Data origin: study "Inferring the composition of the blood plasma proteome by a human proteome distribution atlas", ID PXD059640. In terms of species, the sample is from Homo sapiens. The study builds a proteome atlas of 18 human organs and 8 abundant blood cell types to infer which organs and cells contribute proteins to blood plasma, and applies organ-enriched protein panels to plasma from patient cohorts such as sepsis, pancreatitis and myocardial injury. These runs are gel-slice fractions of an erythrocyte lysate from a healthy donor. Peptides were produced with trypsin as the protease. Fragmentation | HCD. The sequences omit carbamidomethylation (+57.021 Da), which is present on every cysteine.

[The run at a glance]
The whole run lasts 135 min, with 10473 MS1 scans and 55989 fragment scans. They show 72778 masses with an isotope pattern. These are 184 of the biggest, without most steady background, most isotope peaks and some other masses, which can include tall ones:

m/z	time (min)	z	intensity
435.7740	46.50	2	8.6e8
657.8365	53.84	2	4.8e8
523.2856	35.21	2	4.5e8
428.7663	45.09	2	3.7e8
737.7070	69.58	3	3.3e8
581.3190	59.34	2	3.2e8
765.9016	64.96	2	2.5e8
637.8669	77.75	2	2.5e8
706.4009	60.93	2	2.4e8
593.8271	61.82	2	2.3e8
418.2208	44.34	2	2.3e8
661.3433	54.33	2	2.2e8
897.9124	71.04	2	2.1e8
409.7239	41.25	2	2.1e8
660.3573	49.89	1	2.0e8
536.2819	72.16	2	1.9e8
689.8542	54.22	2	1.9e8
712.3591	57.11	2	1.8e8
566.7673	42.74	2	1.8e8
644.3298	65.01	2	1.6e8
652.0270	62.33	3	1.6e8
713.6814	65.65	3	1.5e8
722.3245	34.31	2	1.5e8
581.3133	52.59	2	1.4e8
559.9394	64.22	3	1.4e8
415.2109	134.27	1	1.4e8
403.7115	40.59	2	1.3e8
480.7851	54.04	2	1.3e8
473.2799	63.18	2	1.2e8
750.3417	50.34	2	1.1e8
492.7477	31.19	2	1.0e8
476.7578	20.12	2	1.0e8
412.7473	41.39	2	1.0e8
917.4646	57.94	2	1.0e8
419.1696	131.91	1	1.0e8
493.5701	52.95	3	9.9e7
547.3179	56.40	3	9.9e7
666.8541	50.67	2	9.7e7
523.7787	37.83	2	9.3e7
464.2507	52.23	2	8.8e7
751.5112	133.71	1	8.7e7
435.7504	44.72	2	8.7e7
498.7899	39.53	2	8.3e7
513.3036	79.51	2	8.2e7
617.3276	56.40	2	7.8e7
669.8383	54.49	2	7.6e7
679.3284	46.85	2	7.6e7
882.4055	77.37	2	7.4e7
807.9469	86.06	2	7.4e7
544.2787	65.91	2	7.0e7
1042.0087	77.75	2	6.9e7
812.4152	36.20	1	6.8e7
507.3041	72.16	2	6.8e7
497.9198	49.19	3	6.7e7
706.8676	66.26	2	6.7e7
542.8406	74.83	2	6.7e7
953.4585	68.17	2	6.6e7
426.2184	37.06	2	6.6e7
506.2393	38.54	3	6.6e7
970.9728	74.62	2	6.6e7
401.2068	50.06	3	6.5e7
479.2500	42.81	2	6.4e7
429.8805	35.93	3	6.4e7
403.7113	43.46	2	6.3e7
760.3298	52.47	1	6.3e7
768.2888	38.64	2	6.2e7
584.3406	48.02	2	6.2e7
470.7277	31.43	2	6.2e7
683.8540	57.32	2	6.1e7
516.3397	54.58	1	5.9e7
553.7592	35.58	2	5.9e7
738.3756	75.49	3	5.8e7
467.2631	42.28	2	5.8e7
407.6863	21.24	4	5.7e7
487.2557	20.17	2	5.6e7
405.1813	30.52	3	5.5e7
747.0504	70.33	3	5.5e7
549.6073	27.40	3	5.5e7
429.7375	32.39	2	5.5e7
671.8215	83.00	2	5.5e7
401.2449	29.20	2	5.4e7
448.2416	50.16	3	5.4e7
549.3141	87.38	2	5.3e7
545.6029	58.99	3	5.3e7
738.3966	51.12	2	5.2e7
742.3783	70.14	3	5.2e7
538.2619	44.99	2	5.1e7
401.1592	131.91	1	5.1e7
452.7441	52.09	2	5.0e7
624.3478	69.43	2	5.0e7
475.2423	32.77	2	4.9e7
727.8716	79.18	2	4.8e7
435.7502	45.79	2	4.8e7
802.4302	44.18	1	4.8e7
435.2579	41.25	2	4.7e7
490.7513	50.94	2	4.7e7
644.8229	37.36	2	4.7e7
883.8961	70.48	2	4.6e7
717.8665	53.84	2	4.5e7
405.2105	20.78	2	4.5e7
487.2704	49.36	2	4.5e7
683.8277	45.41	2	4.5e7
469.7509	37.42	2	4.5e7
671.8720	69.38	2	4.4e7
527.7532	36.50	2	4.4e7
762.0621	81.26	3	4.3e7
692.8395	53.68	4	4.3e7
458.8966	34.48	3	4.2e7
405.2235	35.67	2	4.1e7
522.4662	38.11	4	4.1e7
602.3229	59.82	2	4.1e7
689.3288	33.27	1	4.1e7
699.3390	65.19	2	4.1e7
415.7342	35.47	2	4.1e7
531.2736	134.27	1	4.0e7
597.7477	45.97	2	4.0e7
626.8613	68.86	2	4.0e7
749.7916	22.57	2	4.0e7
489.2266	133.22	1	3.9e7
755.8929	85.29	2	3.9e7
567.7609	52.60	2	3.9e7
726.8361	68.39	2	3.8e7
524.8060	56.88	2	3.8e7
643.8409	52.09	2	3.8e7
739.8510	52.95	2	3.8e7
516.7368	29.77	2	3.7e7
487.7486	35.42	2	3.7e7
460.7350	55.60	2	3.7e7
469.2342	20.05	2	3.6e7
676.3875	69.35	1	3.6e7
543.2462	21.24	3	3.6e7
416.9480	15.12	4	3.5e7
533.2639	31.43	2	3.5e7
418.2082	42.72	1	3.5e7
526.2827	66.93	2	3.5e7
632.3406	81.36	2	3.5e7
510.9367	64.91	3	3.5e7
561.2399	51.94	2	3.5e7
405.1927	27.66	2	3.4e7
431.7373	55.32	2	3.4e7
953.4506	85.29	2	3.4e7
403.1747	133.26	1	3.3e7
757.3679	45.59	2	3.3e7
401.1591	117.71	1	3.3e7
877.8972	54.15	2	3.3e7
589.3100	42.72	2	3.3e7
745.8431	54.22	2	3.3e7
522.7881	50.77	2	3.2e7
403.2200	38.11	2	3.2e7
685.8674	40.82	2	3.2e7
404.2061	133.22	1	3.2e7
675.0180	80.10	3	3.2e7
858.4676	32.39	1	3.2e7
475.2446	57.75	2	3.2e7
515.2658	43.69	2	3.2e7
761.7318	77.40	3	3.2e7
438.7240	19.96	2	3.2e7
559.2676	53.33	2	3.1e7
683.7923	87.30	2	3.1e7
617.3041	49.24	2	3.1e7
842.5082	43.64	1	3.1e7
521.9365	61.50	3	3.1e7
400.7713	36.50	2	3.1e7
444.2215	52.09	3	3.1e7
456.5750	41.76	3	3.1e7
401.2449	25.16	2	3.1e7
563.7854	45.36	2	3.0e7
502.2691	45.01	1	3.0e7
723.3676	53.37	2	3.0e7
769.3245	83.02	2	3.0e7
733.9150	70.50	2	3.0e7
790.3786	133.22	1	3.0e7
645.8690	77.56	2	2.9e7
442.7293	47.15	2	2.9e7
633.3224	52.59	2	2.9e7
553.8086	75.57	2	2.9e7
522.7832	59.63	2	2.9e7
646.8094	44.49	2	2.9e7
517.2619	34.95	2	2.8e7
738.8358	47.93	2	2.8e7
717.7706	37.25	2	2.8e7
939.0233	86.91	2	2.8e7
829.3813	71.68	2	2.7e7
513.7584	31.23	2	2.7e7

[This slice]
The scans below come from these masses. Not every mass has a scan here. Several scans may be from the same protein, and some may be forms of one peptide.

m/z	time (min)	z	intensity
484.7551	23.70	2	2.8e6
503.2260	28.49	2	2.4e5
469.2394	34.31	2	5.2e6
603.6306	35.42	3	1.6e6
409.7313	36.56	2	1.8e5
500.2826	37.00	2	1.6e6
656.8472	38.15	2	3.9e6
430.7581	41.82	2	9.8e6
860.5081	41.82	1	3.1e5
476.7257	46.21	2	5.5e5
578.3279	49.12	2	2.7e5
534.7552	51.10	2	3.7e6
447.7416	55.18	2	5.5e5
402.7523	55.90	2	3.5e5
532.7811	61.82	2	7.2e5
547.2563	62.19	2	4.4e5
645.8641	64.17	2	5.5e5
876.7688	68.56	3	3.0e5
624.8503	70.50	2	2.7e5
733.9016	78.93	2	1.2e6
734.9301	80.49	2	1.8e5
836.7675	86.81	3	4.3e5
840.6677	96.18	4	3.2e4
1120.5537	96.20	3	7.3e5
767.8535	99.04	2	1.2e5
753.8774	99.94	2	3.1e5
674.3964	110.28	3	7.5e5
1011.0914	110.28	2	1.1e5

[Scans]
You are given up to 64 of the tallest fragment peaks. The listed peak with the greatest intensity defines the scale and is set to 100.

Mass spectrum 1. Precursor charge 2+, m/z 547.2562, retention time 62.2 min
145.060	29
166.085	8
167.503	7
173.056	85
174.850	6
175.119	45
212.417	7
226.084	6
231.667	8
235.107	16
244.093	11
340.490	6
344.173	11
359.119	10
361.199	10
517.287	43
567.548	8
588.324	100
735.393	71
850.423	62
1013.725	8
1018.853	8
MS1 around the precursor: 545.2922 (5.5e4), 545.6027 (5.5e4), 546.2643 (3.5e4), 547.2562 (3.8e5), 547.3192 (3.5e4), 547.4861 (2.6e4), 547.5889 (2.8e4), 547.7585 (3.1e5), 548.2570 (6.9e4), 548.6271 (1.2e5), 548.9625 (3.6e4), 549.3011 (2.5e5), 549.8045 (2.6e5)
Call: DGADFAK[Formyl]WR, fairly high, 90%
Labelled peaks: {"145.060": "a2", "173.056": "b2", "175.119": "y1", "226.084": "b3-H2O", "244.093": "b3", "344.173": "y2-NH3", "359.119": "b4", "361.199": "y2", "517.287": "y3", "588.324": "y4", "735.393": "y5", "850.423": "y6"}

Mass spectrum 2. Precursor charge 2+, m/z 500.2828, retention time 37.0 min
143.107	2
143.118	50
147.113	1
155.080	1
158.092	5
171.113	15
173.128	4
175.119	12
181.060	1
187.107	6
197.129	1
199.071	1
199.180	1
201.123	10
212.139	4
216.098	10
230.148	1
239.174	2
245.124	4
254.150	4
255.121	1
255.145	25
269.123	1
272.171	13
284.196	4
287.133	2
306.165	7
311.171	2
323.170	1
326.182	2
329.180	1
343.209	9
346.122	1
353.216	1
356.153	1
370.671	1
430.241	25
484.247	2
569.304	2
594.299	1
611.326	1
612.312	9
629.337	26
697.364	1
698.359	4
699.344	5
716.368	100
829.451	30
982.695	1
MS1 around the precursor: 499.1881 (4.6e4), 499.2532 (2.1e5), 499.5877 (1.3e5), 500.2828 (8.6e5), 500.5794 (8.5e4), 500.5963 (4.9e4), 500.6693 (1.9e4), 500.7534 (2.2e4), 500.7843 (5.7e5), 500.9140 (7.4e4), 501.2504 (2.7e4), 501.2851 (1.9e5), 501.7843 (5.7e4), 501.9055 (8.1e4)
Call: GIISQASAPR, high, 99%
Labelled peaks: {"143.118": "a2", "158.092": "y1-NH3", "171.113": "b2", "173.128": "int. IS-CO", "175.119": "y1", "201.123": "int. IS", "216.098": "int. SQ", "255.145": "y2-NH3", "269.123": "int. SQA-H2O", "272.171": "y2", "284.196": "b3", "287.133": "int. SQA", "306.165": "y6-H2O^2", "311.171": "int. ISQ-H2O", "326.182": "y3-NH3", "329.180": "int. ISQ", "343.209": "y3", "353.216": "b4-H2O", "430.241": "y4", "484.247": "y5-NH3", "611.326": "y6-H2O", "612.312": "y6-NH3", "629.337": "y6", "698.359": "y7-H2O", "699.344": "y7-NH3", "716.368": "y7", "829.451": "y8"}

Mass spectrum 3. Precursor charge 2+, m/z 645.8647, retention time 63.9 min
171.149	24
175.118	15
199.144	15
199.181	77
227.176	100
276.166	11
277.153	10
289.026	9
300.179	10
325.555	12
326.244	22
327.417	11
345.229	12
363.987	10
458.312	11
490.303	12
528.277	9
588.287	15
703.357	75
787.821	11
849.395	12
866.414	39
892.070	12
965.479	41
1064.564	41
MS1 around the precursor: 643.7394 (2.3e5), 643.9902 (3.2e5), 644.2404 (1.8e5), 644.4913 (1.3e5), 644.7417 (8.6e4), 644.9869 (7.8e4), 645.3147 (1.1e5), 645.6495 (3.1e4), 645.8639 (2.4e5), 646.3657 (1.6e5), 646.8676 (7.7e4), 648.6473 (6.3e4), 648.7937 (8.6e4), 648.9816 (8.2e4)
Call: LLVHQRMHTR, fairly high, 90%
Labelled peaks: {"175.118": "y1", "199.181": "a2", "227.176": "b2", "276.166": "y2", "326.244": "b3", "965.479": "y7", "1064.564": "y8"}

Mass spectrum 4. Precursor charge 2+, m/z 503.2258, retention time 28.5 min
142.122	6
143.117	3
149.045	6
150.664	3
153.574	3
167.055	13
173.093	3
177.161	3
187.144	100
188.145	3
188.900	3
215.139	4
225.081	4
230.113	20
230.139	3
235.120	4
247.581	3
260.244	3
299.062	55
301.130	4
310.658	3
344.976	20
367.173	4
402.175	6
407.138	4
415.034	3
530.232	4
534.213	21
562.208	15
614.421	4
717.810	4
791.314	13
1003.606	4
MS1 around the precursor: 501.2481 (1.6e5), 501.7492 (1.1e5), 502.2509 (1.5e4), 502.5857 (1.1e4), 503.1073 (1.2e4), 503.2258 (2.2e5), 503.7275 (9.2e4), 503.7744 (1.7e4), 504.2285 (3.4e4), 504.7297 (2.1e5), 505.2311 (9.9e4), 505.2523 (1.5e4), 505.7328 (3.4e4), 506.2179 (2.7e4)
Call: TICTYHPN, fairly high, 95%
Labelled peaks: {"187.144": "a2", "188.145": "a2+i", "215.139": "b2", "230.113": "y2", "235.120": "int. HP", "301.130": "int. YH", "367.173": "y3", "402.175": "int. TYH", "530.232": "y4", "562.208": "int. CTYH", "791.314": "y6"}

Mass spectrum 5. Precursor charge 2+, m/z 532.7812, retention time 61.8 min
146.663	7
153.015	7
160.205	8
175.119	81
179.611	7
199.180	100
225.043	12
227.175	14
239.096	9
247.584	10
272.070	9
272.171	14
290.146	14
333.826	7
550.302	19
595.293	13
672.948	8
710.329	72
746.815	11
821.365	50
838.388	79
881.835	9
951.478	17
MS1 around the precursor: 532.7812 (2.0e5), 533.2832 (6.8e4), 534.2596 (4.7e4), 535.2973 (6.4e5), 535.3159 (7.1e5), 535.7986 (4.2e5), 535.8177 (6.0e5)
Call: ILQCFLDR, high, 99%
Labelled peaks: {"175.119": "y1", "199.180": "a2", "227.175": "b2", "290.146": "y2", "550.302": "y4", "710.329": "y5", "821.365": "y6-NH3", "838.388": "y6", "951.478": "y7"}

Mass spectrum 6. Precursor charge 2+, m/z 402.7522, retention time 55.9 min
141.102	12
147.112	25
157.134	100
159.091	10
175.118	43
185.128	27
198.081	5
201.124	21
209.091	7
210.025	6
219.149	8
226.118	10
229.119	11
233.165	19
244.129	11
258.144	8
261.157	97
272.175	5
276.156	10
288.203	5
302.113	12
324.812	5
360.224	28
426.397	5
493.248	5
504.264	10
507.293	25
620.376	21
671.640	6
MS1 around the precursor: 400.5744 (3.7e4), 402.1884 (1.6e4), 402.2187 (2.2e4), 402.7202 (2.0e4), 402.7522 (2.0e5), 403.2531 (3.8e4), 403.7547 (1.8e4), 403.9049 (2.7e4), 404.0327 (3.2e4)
Call: ALLFVNK, high, 99%
Labelled peaks: {"147.112": "y1", "157.134": "a2", "185.128": "b2", "244.129": "y2-NH3", "261.157": "y2", "360.224": "y3", "507.293": "y4", "620.376": "y5"}

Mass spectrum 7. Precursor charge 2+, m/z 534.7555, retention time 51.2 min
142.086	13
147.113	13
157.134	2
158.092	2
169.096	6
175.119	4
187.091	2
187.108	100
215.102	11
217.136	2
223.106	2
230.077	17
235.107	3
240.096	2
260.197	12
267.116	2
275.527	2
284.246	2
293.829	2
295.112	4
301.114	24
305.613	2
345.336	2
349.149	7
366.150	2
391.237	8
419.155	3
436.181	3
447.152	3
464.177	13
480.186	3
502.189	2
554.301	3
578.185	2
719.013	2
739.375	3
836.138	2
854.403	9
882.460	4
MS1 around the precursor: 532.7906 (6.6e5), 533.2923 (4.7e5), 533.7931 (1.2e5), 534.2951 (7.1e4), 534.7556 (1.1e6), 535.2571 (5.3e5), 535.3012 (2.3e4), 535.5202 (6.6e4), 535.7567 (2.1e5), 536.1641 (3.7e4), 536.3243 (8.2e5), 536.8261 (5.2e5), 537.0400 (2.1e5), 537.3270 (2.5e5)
Call: DVDNAYMIK, high, 99%
Labelled peaks: {"147.113": "y1", "187.108": "a2", "215.102": "b2", "230.077": "int. DN", "235.107": "int. AY", "260.197": "y2", "267.116": "int. YM-CO", "295.112": "int. YM", "301.114": "int. DNA", "349.149": "int. NAY", "366.150": "int. AYM", "391.237": "y3", "464.177": "int. DNAY", "554.301": "y4", "739.375": "y6", "854.403": "y7"}

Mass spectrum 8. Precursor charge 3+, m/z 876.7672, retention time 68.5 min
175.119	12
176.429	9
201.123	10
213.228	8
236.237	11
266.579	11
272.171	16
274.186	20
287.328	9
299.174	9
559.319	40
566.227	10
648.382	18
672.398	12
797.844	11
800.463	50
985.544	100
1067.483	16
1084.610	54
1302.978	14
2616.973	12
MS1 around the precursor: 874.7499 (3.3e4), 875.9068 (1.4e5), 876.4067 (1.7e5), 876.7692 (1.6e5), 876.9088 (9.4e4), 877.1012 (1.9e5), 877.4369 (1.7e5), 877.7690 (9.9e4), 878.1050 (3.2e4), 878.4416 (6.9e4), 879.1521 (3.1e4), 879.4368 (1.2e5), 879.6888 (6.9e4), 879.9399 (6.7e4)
Call: VGQILHPEECM[Oxidation]YAVGQGALGVEVR, fairly high, 90%
Labelled peaks: {"175.119": "y1", "274.186": "y2", "299.174": "int. GQI", "559.319": "y5", "648.382": "b6", "672.398": "y6", "800.463": "y8", "985.544": "y10", "1084.610": "y11"}

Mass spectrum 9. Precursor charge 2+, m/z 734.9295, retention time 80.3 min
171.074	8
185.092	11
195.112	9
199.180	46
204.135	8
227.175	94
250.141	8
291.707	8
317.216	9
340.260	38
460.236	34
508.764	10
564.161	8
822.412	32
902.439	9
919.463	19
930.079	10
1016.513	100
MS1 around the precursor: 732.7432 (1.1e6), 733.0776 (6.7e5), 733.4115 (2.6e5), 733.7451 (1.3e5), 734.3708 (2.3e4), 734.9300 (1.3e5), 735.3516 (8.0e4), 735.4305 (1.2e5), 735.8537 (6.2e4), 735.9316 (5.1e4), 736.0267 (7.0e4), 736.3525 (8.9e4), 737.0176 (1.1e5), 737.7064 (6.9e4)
Call: LLLLPPPSASSAFR, fairly high, 90%
Labelled peaks: {"185.092": "int. PS", "195.112": "int. PP", "199.180": "a2", "227.175": "b2", "340.260": "b3", "460.236": "y9^2", "508.764": "y10^2", "822.412": "y8", "902.439": "y9-NH3", "919.463": "y9", "1016.513": "y10"}

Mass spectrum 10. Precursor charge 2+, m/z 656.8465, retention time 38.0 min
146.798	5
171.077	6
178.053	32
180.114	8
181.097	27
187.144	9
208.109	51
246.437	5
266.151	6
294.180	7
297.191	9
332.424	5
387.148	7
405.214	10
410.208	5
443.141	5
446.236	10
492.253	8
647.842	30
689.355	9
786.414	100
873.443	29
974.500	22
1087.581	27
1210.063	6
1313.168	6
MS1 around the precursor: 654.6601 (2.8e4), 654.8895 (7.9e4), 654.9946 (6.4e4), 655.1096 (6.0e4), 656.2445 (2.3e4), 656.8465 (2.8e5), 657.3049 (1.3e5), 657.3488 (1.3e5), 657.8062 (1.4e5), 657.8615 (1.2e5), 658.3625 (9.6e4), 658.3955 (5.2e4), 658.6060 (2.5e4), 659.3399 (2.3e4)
Call: QPLTSPGSVSPSR, high, 99%
Labelled peaks: {"208.109": "b2-H2O", "446.236": "y4", "647.842": "precursor-H2O^2", "689.355": "y7", "786.414": "y8", "873.443": "y9", "974.500": "y10", "1087.581": "y11"}

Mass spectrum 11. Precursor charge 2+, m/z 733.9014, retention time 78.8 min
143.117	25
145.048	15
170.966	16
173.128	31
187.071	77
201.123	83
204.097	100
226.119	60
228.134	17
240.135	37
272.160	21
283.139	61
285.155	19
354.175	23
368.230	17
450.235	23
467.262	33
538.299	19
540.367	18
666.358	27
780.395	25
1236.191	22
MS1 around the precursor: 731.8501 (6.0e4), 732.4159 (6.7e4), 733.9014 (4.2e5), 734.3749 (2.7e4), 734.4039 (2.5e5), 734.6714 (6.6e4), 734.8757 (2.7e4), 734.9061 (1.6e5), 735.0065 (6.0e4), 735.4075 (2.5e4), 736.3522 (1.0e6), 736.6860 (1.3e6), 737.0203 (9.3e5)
Call: GPQLAAQNLGISLAN, fairly high, 90%
Labelled peaks: {"173.128": "int. IS-CO", "187.071": "y2-NH3", "201.123": "int. IS", "204.097": "y2", "226.119": "int. PQ", "228.134": "int. NL", "272.160": "int. SLA", "283.139": "b3", "285.155": "int. NLG", "450.235": "b5-NH3", "467.262": "b5", "538.299": "b6", "666.358": "b7", "780.395": "b8"}

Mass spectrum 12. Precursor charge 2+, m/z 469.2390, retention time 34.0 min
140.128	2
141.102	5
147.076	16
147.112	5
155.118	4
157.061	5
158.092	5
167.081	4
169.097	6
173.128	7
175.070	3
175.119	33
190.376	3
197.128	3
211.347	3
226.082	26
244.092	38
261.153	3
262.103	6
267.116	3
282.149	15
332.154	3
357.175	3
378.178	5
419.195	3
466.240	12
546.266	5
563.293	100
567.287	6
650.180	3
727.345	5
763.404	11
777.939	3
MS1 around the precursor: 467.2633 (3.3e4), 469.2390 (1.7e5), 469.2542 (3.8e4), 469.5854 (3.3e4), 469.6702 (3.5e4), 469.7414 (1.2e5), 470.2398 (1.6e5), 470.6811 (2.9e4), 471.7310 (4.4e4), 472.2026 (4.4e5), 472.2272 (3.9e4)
Call: SSSLPAYGR, high, 99%
Labelled peaks: {"141.102": "int. PA-CO", "147.076": "a2", "157.061": "b2-H2O", "158.092": "y1-NH3", "169.097": "int. PA", "175.070": "b2", "175.119": "y1", "244.092": "b3-H2O", "262.103": "b3", "282.149": "y5^2", "357.175": "b4-H2O", "378.178": "y3-NH3", "466.240": "y4", "546.266": "y5-NH3", "563.293": "y5", "763.404": "y7"}

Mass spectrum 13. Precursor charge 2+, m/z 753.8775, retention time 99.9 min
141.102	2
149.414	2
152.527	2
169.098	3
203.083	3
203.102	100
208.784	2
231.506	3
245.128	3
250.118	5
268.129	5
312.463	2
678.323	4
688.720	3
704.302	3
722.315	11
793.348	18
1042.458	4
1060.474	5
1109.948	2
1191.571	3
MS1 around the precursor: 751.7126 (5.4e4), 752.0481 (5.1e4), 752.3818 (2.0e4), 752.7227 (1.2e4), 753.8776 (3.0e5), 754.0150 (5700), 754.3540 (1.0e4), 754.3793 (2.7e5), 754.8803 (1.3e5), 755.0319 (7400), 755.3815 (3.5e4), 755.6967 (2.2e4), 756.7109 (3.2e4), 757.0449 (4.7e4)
Call: APFTNFDPSTLLPS, fairly high, 90%
Labelled peaks: {"141.102": "a2", "169.098": "b2", "203.102": "y2", "245.128": "int. PF", "678.323": "b6", "722.315": "int. PFTNFD", "793.348": "b7", "1060.474": "b10-H2O", "1191.571": "b11"}

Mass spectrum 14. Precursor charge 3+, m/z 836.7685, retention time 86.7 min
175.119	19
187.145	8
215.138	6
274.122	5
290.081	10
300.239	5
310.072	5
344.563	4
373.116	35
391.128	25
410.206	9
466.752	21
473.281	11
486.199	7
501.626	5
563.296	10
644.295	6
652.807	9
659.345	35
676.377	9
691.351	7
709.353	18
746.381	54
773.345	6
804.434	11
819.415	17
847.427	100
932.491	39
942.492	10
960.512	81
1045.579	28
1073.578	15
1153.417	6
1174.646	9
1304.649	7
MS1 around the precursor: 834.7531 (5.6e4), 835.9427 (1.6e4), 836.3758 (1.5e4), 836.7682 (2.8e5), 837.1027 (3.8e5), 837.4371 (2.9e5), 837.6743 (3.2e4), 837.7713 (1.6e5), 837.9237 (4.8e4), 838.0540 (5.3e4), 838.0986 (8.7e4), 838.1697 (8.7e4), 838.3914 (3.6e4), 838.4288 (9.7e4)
Call: IPQSHIQQICETILTSGENLAR, high, 99%
Labelled peaks: {"175.119": "y1", "187.145": "int. TI-CO", "215.138": "int. TI", "274.122": "int. IC", "290.081": "int. CE", "373.116": "int. CET-H2O", "391.128": "int. CET", "466.752": "b8^2", "473.281": "y4", "563.296": "b5", "659.345": "y6", "676.377": "b6", "691.351": "int. PQSHIQ", "709.353": "b12-H2O^2", "746.381": "y7", "804.434": "b7", "847.427": "y8", "932.491": "b8", "942.492": "y9-H2O", "960.512": "y9", "1045.579": "b9", "1073.578": "y10", "1174.646": "y11"}

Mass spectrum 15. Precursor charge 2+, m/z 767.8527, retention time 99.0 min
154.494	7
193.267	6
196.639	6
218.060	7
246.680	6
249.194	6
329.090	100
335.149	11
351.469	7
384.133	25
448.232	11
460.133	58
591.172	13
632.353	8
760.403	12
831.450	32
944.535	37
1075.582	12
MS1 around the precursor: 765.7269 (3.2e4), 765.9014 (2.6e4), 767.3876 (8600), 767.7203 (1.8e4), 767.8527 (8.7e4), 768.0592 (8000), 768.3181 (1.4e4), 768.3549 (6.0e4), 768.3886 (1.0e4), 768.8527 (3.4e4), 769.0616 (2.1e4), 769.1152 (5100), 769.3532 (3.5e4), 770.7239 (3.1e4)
Call: CGQ[Ammonia-loss]MMLAQALICR, medium, 75%
Labelled peaks: {"218.060": "b2", "329.090": "b3", "335.149": "y2", "448.232": "y3", "460.133": "b4", "591.172": "b5", "632.353": "y5", "760.403": "y6", "831.450": "y7", "944.535": "y8", "1075.582": "y9"}

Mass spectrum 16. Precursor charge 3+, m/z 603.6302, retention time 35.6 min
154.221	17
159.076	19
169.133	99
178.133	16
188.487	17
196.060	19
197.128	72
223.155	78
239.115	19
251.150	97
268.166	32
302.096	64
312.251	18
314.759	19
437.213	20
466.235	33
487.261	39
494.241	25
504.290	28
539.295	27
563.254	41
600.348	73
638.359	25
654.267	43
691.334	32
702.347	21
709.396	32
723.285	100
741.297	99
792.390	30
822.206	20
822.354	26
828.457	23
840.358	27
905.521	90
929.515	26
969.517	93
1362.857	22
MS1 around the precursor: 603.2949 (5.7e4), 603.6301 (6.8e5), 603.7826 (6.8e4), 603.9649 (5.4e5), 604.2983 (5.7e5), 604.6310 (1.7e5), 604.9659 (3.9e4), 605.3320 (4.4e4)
Call: HLEGGCSVPVAVHTAM[Oxidation]K, high, 99%
Labelled peaks: {"169.133": "int. VP-CO", "197.128": "int. VP", "223.155": "a2", "239.115": "int. HT", "251.150": "b2", "268.166": "int. PVA", "437.213": "b4", "466.235": "y4", "494.241": "b5", "504.290": "int. PVAVH", "539.295": "y5-CH4SO", "638.359": "y6-CH4SO", "654.267": "b6", "709.396": "y7-CH4SO", "723.285": "b7-H2O", "741.297": "b7", "822.354": "b8-H2O", "840.358": "b8", "905.521": "y9-CH4SO", "969.517": "y9"}

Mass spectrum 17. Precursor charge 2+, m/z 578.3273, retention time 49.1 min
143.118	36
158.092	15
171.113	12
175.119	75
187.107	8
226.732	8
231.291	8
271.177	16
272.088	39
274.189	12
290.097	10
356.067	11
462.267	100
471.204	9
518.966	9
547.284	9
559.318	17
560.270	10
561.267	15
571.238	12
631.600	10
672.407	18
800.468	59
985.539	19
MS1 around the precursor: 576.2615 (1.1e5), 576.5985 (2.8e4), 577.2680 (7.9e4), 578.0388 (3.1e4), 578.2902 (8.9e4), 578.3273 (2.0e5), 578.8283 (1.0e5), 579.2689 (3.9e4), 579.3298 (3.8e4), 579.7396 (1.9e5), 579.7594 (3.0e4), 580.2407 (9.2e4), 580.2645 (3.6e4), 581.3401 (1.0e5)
Compared with scan 8, this peptide measures about 1472.64 Da lighter. The peaks in common include that scan's y1, y2, y5, y6, y8 and y10.
Call: AVGQGALGVEVR, high, 99%
Labelled peaks: {"143.118": "a2", "158.092": "y1-NH3", "171.113": "b2", "175.119": "y1", "274.189": "y2", "559.318": "y5", "672.407": "y6", "800.468": "y8", "985.539": "y10"}

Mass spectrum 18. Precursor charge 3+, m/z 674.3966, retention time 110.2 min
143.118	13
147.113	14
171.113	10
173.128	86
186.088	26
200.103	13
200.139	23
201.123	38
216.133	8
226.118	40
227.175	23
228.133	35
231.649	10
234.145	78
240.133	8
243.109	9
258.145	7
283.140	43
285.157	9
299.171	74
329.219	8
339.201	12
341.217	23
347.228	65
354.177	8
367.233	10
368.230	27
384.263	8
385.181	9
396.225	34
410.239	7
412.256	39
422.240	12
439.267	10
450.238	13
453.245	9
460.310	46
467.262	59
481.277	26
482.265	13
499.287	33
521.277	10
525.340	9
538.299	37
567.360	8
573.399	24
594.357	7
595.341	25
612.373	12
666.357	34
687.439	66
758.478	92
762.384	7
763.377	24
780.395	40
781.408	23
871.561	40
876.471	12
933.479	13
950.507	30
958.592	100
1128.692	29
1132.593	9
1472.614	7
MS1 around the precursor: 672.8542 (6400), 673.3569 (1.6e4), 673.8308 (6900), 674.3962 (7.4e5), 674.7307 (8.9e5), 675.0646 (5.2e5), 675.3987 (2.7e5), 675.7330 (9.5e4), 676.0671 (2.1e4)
Against scan 11, this peptide measures about 554.38 Da heavier. Recurring here: scan 11's b3, b5, b6, b7 and b8. Shifted by that mass: that scan's y2 to 758.478 (y7 here).
Call: GPQLAAQNLGISLANLLLSK, high, 99%
Labelled peaks: {"143.118": "int. LG-CO", "147.113": "y1", "171.113": "int. LG", "173.128": "int. IS-CO", "186.088": "int. AN", "200.103": "int. AQ", "200.139": "int. NL-CO", "201.123": "int. IS", "216.133": "y2-H2O", "226.118": "int. PQ", "227.175": "int. LL", "228.133": "int. NL", "234.145": "y2", "240.133": "int. GIS-H2O", "243.109": "int. QN", "258.145": "int. GIS", "283.140": "b3", "285.157": "int. NLG", "299.171": "int. LAN", "329.219": "y3-H2O", "339.201": "int. PQL", "341.217": "int. NLL", "347.228": "y3", "368.230": "a4", "385.181": "int. AAQN", "396.225": "b4", "410.239": "int. PQLA", "412.256": "int. LANL", "439.267": "a5", "450.238": "b5-NH3", "460.310": "y4", "467.262": "b5", "481.277": "int. PQLAA", "521.277": "b6-NH3", "538.299": "b6", "573.399": "y5", "666.357": "b7", "687.439": "y6", "758.478": "y7", "762.384": "b8-H2O", "763.377": "b8-NH3", "780.395": "b8", "871.561": "y8", "933.479": "b10-NH3", "950.507": "b10", "958.592": "y9", "1128.692": "y11"}

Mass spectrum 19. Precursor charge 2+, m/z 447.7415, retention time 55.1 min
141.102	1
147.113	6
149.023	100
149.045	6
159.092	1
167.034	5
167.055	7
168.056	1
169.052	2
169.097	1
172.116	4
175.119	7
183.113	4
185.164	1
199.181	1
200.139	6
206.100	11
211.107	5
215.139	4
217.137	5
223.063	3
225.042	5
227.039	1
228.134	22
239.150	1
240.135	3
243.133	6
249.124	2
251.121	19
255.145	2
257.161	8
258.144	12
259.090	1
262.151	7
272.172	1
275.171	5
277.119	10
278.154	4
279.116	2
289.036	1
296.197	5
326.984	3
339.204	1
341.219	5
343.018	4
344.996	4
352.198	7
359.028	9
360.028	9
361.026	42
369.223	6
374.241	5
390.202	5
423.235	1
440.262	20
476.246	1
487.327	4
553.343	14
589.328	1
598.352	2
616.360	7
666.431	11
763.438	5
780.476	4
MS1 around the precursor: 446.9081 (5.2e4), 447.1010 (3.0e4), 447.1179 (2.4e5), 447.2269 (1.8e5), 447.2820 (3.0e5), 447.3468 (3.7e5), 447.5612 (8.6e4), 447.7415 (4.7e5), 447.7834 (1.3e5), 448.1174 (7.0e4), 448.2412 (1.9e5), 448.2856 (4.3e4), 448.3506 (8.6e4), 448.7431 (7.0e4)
Call: MFELVQK, fairly high, 90%
Labelled peaks: {"147.113": "y1", "251.121": "a2", "257.161": "y2-H2O", "258.144": "y2-NH3", "275.171": "y2", "279.116": "b2", "374.241": "y3", "487.327": "y4", "598.352": "y5-H2O", "616.360": "y5", "763.438": "y6"}
Likely also present: INLIAPPR/2 at m/z 447.28, with y1 175.119, b2 228.134, y2 272.172, b3 341.219, y3 369.223, y4 440.262, y5 553.343, y6 666.431, y7 780.476

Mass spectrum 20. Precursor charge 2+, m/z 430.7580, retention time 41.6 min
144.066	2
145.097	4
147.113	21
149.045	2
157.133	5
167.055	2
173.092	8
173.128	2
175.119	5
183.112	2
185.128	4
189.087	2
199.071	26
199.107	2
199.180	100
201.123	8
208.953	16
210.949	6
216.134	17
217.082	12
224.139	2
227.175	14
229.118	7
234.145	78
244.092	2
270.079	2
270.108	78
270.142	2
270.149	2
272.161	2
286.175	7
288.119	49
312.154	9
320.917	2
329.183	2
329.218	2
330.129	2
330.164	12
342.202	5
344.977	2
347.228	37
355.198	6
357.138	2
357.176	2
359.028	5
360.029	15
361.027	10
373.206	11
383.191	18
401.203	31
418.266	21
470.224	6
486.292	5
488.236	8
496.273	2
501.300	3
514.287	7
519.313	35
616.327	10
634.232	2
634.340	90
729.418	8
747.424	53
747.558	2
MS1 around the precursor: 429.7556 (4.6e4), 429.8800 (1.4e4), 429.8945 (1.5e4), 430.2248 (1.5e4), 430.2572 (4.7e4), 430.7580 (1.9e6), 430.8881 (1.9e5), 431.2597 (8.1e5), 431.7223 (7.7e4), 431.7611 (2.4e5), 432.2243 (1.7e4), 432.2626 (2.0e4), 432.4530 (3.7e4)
Call: ILDTALSK, high, 99%
Labelled peaks: {"145.097": "int. TA-CO", "147.113": "y1", "157.133": "int. AL-CO", "173.092": "int. TA", "185.128": "int. AL", "189.087": "int. DT-CO", "199.071": "int. DT-H2O", "199.180": "a2", "201.123": "y4-NH3^2", "216.134": "y2-H2O", "217.082": "int. DT", "227.175": "b2", "229.118": "int. LD", "234.145": "y2", "270.108": "int. DTA-H2O", "272.161": "int. ALS", "286.175": "int. TAL", "288.119": "int. DTA", "312.154": "int. LDT-H2O", "329.218": "y3-H2O", "330.164": "int. LDT", "342.202": "b3", "347.228": "y3", "373.206": "int. TALS", "401.203": "int. LDTA", "418.266": "y4", "486.292": "a5", "496.273": "b5-H2O", "501.300": "y5-H2O", "514.287": "b5", "519.313": "y5", "616.327": "y6-H2O", "634.340": "y6", "729.418": "y7-H2O", "747.424": "y7"}

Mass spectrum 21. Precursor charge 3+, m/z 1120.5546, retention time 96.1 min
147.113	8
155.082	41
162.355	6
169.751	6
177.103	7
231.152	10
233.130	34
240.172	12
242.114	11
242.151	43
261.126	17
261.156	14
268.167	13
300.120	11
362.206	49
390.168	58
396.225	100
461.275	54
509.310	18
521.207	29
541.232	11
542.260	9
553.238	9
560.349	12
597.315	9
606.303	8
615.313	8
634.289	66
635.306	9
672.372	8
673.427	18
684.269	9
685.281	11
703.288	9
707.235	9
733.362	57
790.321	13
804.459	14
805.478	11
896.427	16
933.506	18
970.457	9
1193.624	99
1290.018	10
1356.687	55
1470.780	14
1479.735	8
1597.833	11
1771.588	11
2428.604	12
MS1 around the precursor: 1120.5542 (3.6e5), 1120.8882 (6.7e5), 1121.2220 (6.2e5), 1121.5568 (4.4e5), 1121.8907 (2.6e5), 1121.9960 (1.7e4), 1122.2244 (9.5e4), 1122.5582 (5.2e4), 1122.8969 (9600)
Call: LQSTEFSPSGSETGSPGLQIYPYEMLVVTNK, fairly high, 90%
Labelled peaks: {"147.113": "y1", "242.114": "int. PSG", "242.151": "b2", "261.156": "y2", "268.167": "int. PGL", "362.206": "y3", "390.168": "int. PYE", "396.225": "int. PGLQ", "461.275": "y4", "509.310": "int. PGLQI", "521.207": "int. PYEM", "560.349": "y5", "597.315": "y10^2", "634.289": "int. PYEML", "672.372": "int. PGLQIY", "673.427": "y6", "733.362": "int. PYEMLV", "804.459": "y7", "933.506": "y8", "1193.624": "y10", "1356.687": "y11", "1597.833": "y13"}

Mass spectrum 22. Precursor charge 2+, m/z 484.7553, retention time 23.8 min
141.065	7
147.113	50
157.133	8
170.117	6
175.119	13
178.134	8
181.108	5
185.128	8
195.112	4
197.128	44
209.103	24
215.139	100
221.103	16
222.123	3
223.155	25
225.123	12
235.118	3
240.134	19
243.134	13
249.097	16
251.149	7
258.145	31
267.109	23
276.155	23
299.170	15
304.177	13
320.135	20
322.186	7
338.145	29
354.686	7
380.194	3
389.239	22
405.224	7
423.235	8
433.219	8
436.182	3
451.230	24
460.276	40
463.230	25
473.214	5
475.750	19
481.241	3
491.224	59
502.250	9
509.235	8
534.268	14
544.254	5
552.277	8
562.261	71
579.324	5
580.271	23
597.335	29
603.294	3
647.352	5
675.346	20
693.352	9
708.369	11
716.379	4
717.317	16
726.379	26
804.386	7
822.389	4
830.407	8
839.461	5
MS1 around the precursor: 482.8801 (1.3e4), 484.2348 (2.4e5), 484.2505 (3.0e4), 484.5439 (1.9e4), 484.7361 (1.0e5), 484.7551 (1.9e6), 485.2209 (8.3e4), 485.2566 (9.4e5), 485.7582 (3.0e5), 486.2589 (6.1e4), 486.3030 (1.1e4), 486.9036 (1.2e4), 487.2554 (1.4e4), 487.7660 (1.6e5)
Call: ELEHALEK, high, 99%
Labelled peaks: {"147.113": "y1", "157.133": "int. AL-CO", "181.108": "int. HA-CO", "185.128": "int. AL", "209.103": "int. HA", "215.139": "a2", "225.123": "b2-H2O", "243.134": "b2", "249.097": "int. EH-H2O", "258.145": "y2-H2O", "267.109": "int. EH", "276.155": "y2", "299.170": "y5^2", "320.135": "int. EHA-H2O", "322.186": "int. HAL", "338.145": "int. EHA", "354.686": "y6-H2O^2", "380.194": "int. LEH", "389.239": "y3", "451.230": "int. LEHA", "460.276": "y4", "475.750": "precursor-H2O^2", "481.241": "a4", "491.224": "b4-H2O", "509.235": "b4", "552.277": "a5", "562.261": "b5-H2O", "579.324": "y5-H2O", "580.271": "b5", "597.335": "y5", "675.346": "b6-H2O", "693.352": "b6", "708.369": "y6-H2O", "726.379": "y6", "804.386": "b7-H2O", "839.461": "y7"}

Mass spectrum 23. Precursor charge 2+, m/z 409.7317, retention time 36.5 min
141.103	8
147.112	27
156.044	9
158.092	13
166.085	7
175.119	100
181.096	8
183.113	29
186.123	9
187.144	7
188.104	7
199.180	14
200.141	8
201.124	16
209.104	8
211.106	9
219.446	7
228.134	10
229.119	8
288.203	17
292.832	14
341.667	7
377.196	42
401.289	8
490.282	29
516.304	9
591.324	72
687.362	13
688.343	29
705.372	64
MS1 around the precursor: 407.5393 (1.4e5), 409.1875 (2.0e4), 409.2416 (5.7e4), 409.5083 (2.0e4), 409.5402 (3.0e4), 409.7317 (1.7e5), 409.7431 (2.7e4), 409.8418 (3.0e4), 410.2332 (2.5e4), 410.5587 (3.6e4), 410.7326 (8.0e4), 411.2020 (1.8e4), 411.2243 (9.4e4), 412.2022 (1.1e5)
Call: INTIAMR, high, 99%
Labelled peaks: {"158.092": "y1-NH3", "175.119": "y1", "200.141": "a2", "211.106": "b2-NH3", "228.134": "b2", "377.196": "y3", "490.282": "y4", "591.324": "y5", "687.362": "y6-H2O", "688.343": "y6-NH3", "705.372": "y6"}

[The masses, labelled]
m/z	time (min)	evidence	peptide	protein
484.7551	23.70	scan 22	ELEHALEK	HMBS
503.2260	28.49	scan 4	TICTYHPN	KLKB1
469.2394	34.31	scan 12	SSSLPAYGR	DMTN
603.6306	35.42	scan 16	HLEGGCSVPVAVHTAM[Oxidation]K	HMBS
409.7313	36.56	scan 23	INTIAMR	PANK2
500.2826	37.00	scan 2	GIISQASAPR	DMTN
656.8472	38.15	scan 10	QPLTSPGSVSPSR	DMTN
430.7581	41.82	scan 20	ILDTALSK	HMBS
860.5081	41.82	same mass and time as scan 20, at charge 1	ILDTALSK	HMBS
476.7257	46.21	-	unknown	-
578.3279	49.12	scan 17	AVGQGALGVEVR	HMBS
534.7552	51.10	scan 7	DVDNAYMIK	KRT2 (or a close relative)
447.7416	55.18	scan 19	MFELVQK	ATG4A
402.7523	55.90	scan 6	ALLFVNK	LANCL1
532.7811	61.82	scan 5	ILQCFLDR	ATG4A
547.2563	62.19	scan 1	DGADFAK[Formyl]WR	ALDOA (or a close relative)
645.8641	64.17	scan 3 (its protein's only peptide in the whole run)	LLVHQRMHTR	ZNF268 (rests on one peptide)
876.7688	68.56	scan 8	VGQILHPEECM[Oxidation]YAVGQGALGVEVR	HMBS
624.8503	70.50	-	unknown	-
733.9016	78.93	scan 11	GPQLAAQNLGISLAN	HMBS
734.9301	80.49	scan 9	LLLLPPPSASSAFR	PRPSAP1
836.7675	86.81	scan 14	IPQSHIQQICETILTSGENLAR	LANCL1
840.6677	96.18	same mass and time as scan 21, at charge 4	LQSTEFSPSGSETGSPGLQIYPYEMLVVTNK	a variant or close relative of DMTN
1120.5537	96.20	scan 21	LQSTEFSPSGSETGSPGLQIYPYEMLVVTNK	a variant or close relative of DMTN
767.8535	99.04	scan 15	CGQ[Ammonia-loss]MMLAQALICR (uncertain)	ATG4A, if the peptide is right
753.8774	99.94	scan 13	APFTNFDPSTLLPS	CA1
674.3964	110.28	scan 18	GPQLAAQNLGISLANLLLSK	HMBS
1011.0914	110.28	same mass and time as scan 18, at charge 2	GPQLAAQNLGISLANLLLSK	HMBS

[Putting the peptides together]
- Scans 2, 10, 12 and 21: 4 peptides of Dematin (DMTN, Q08495) or of its close relatives.
- Scans 5 and 19: 2 peptides of Cysteine protease ATG4A (ATG4A, Q8WYN0). These scans cover residues 114-121 and 348-354 of its 398 residues. Scan 15 may belong here too.
- Scans 6 and 14: 2 peptides of Glutathione S-transferase LANCL1 (LANCL1, O43813). These scans cover residues 161-167 and 174-195 of its 399 residues.
- Scans 8, 11, 16, 17, 18, 20 and 22: 7 peptides of Porphobilinogen deaminase (HMBS, P08397). These scans cover residues 63-70, 80-87, 202-225, 256-272 and 326-345 of its 361 residues.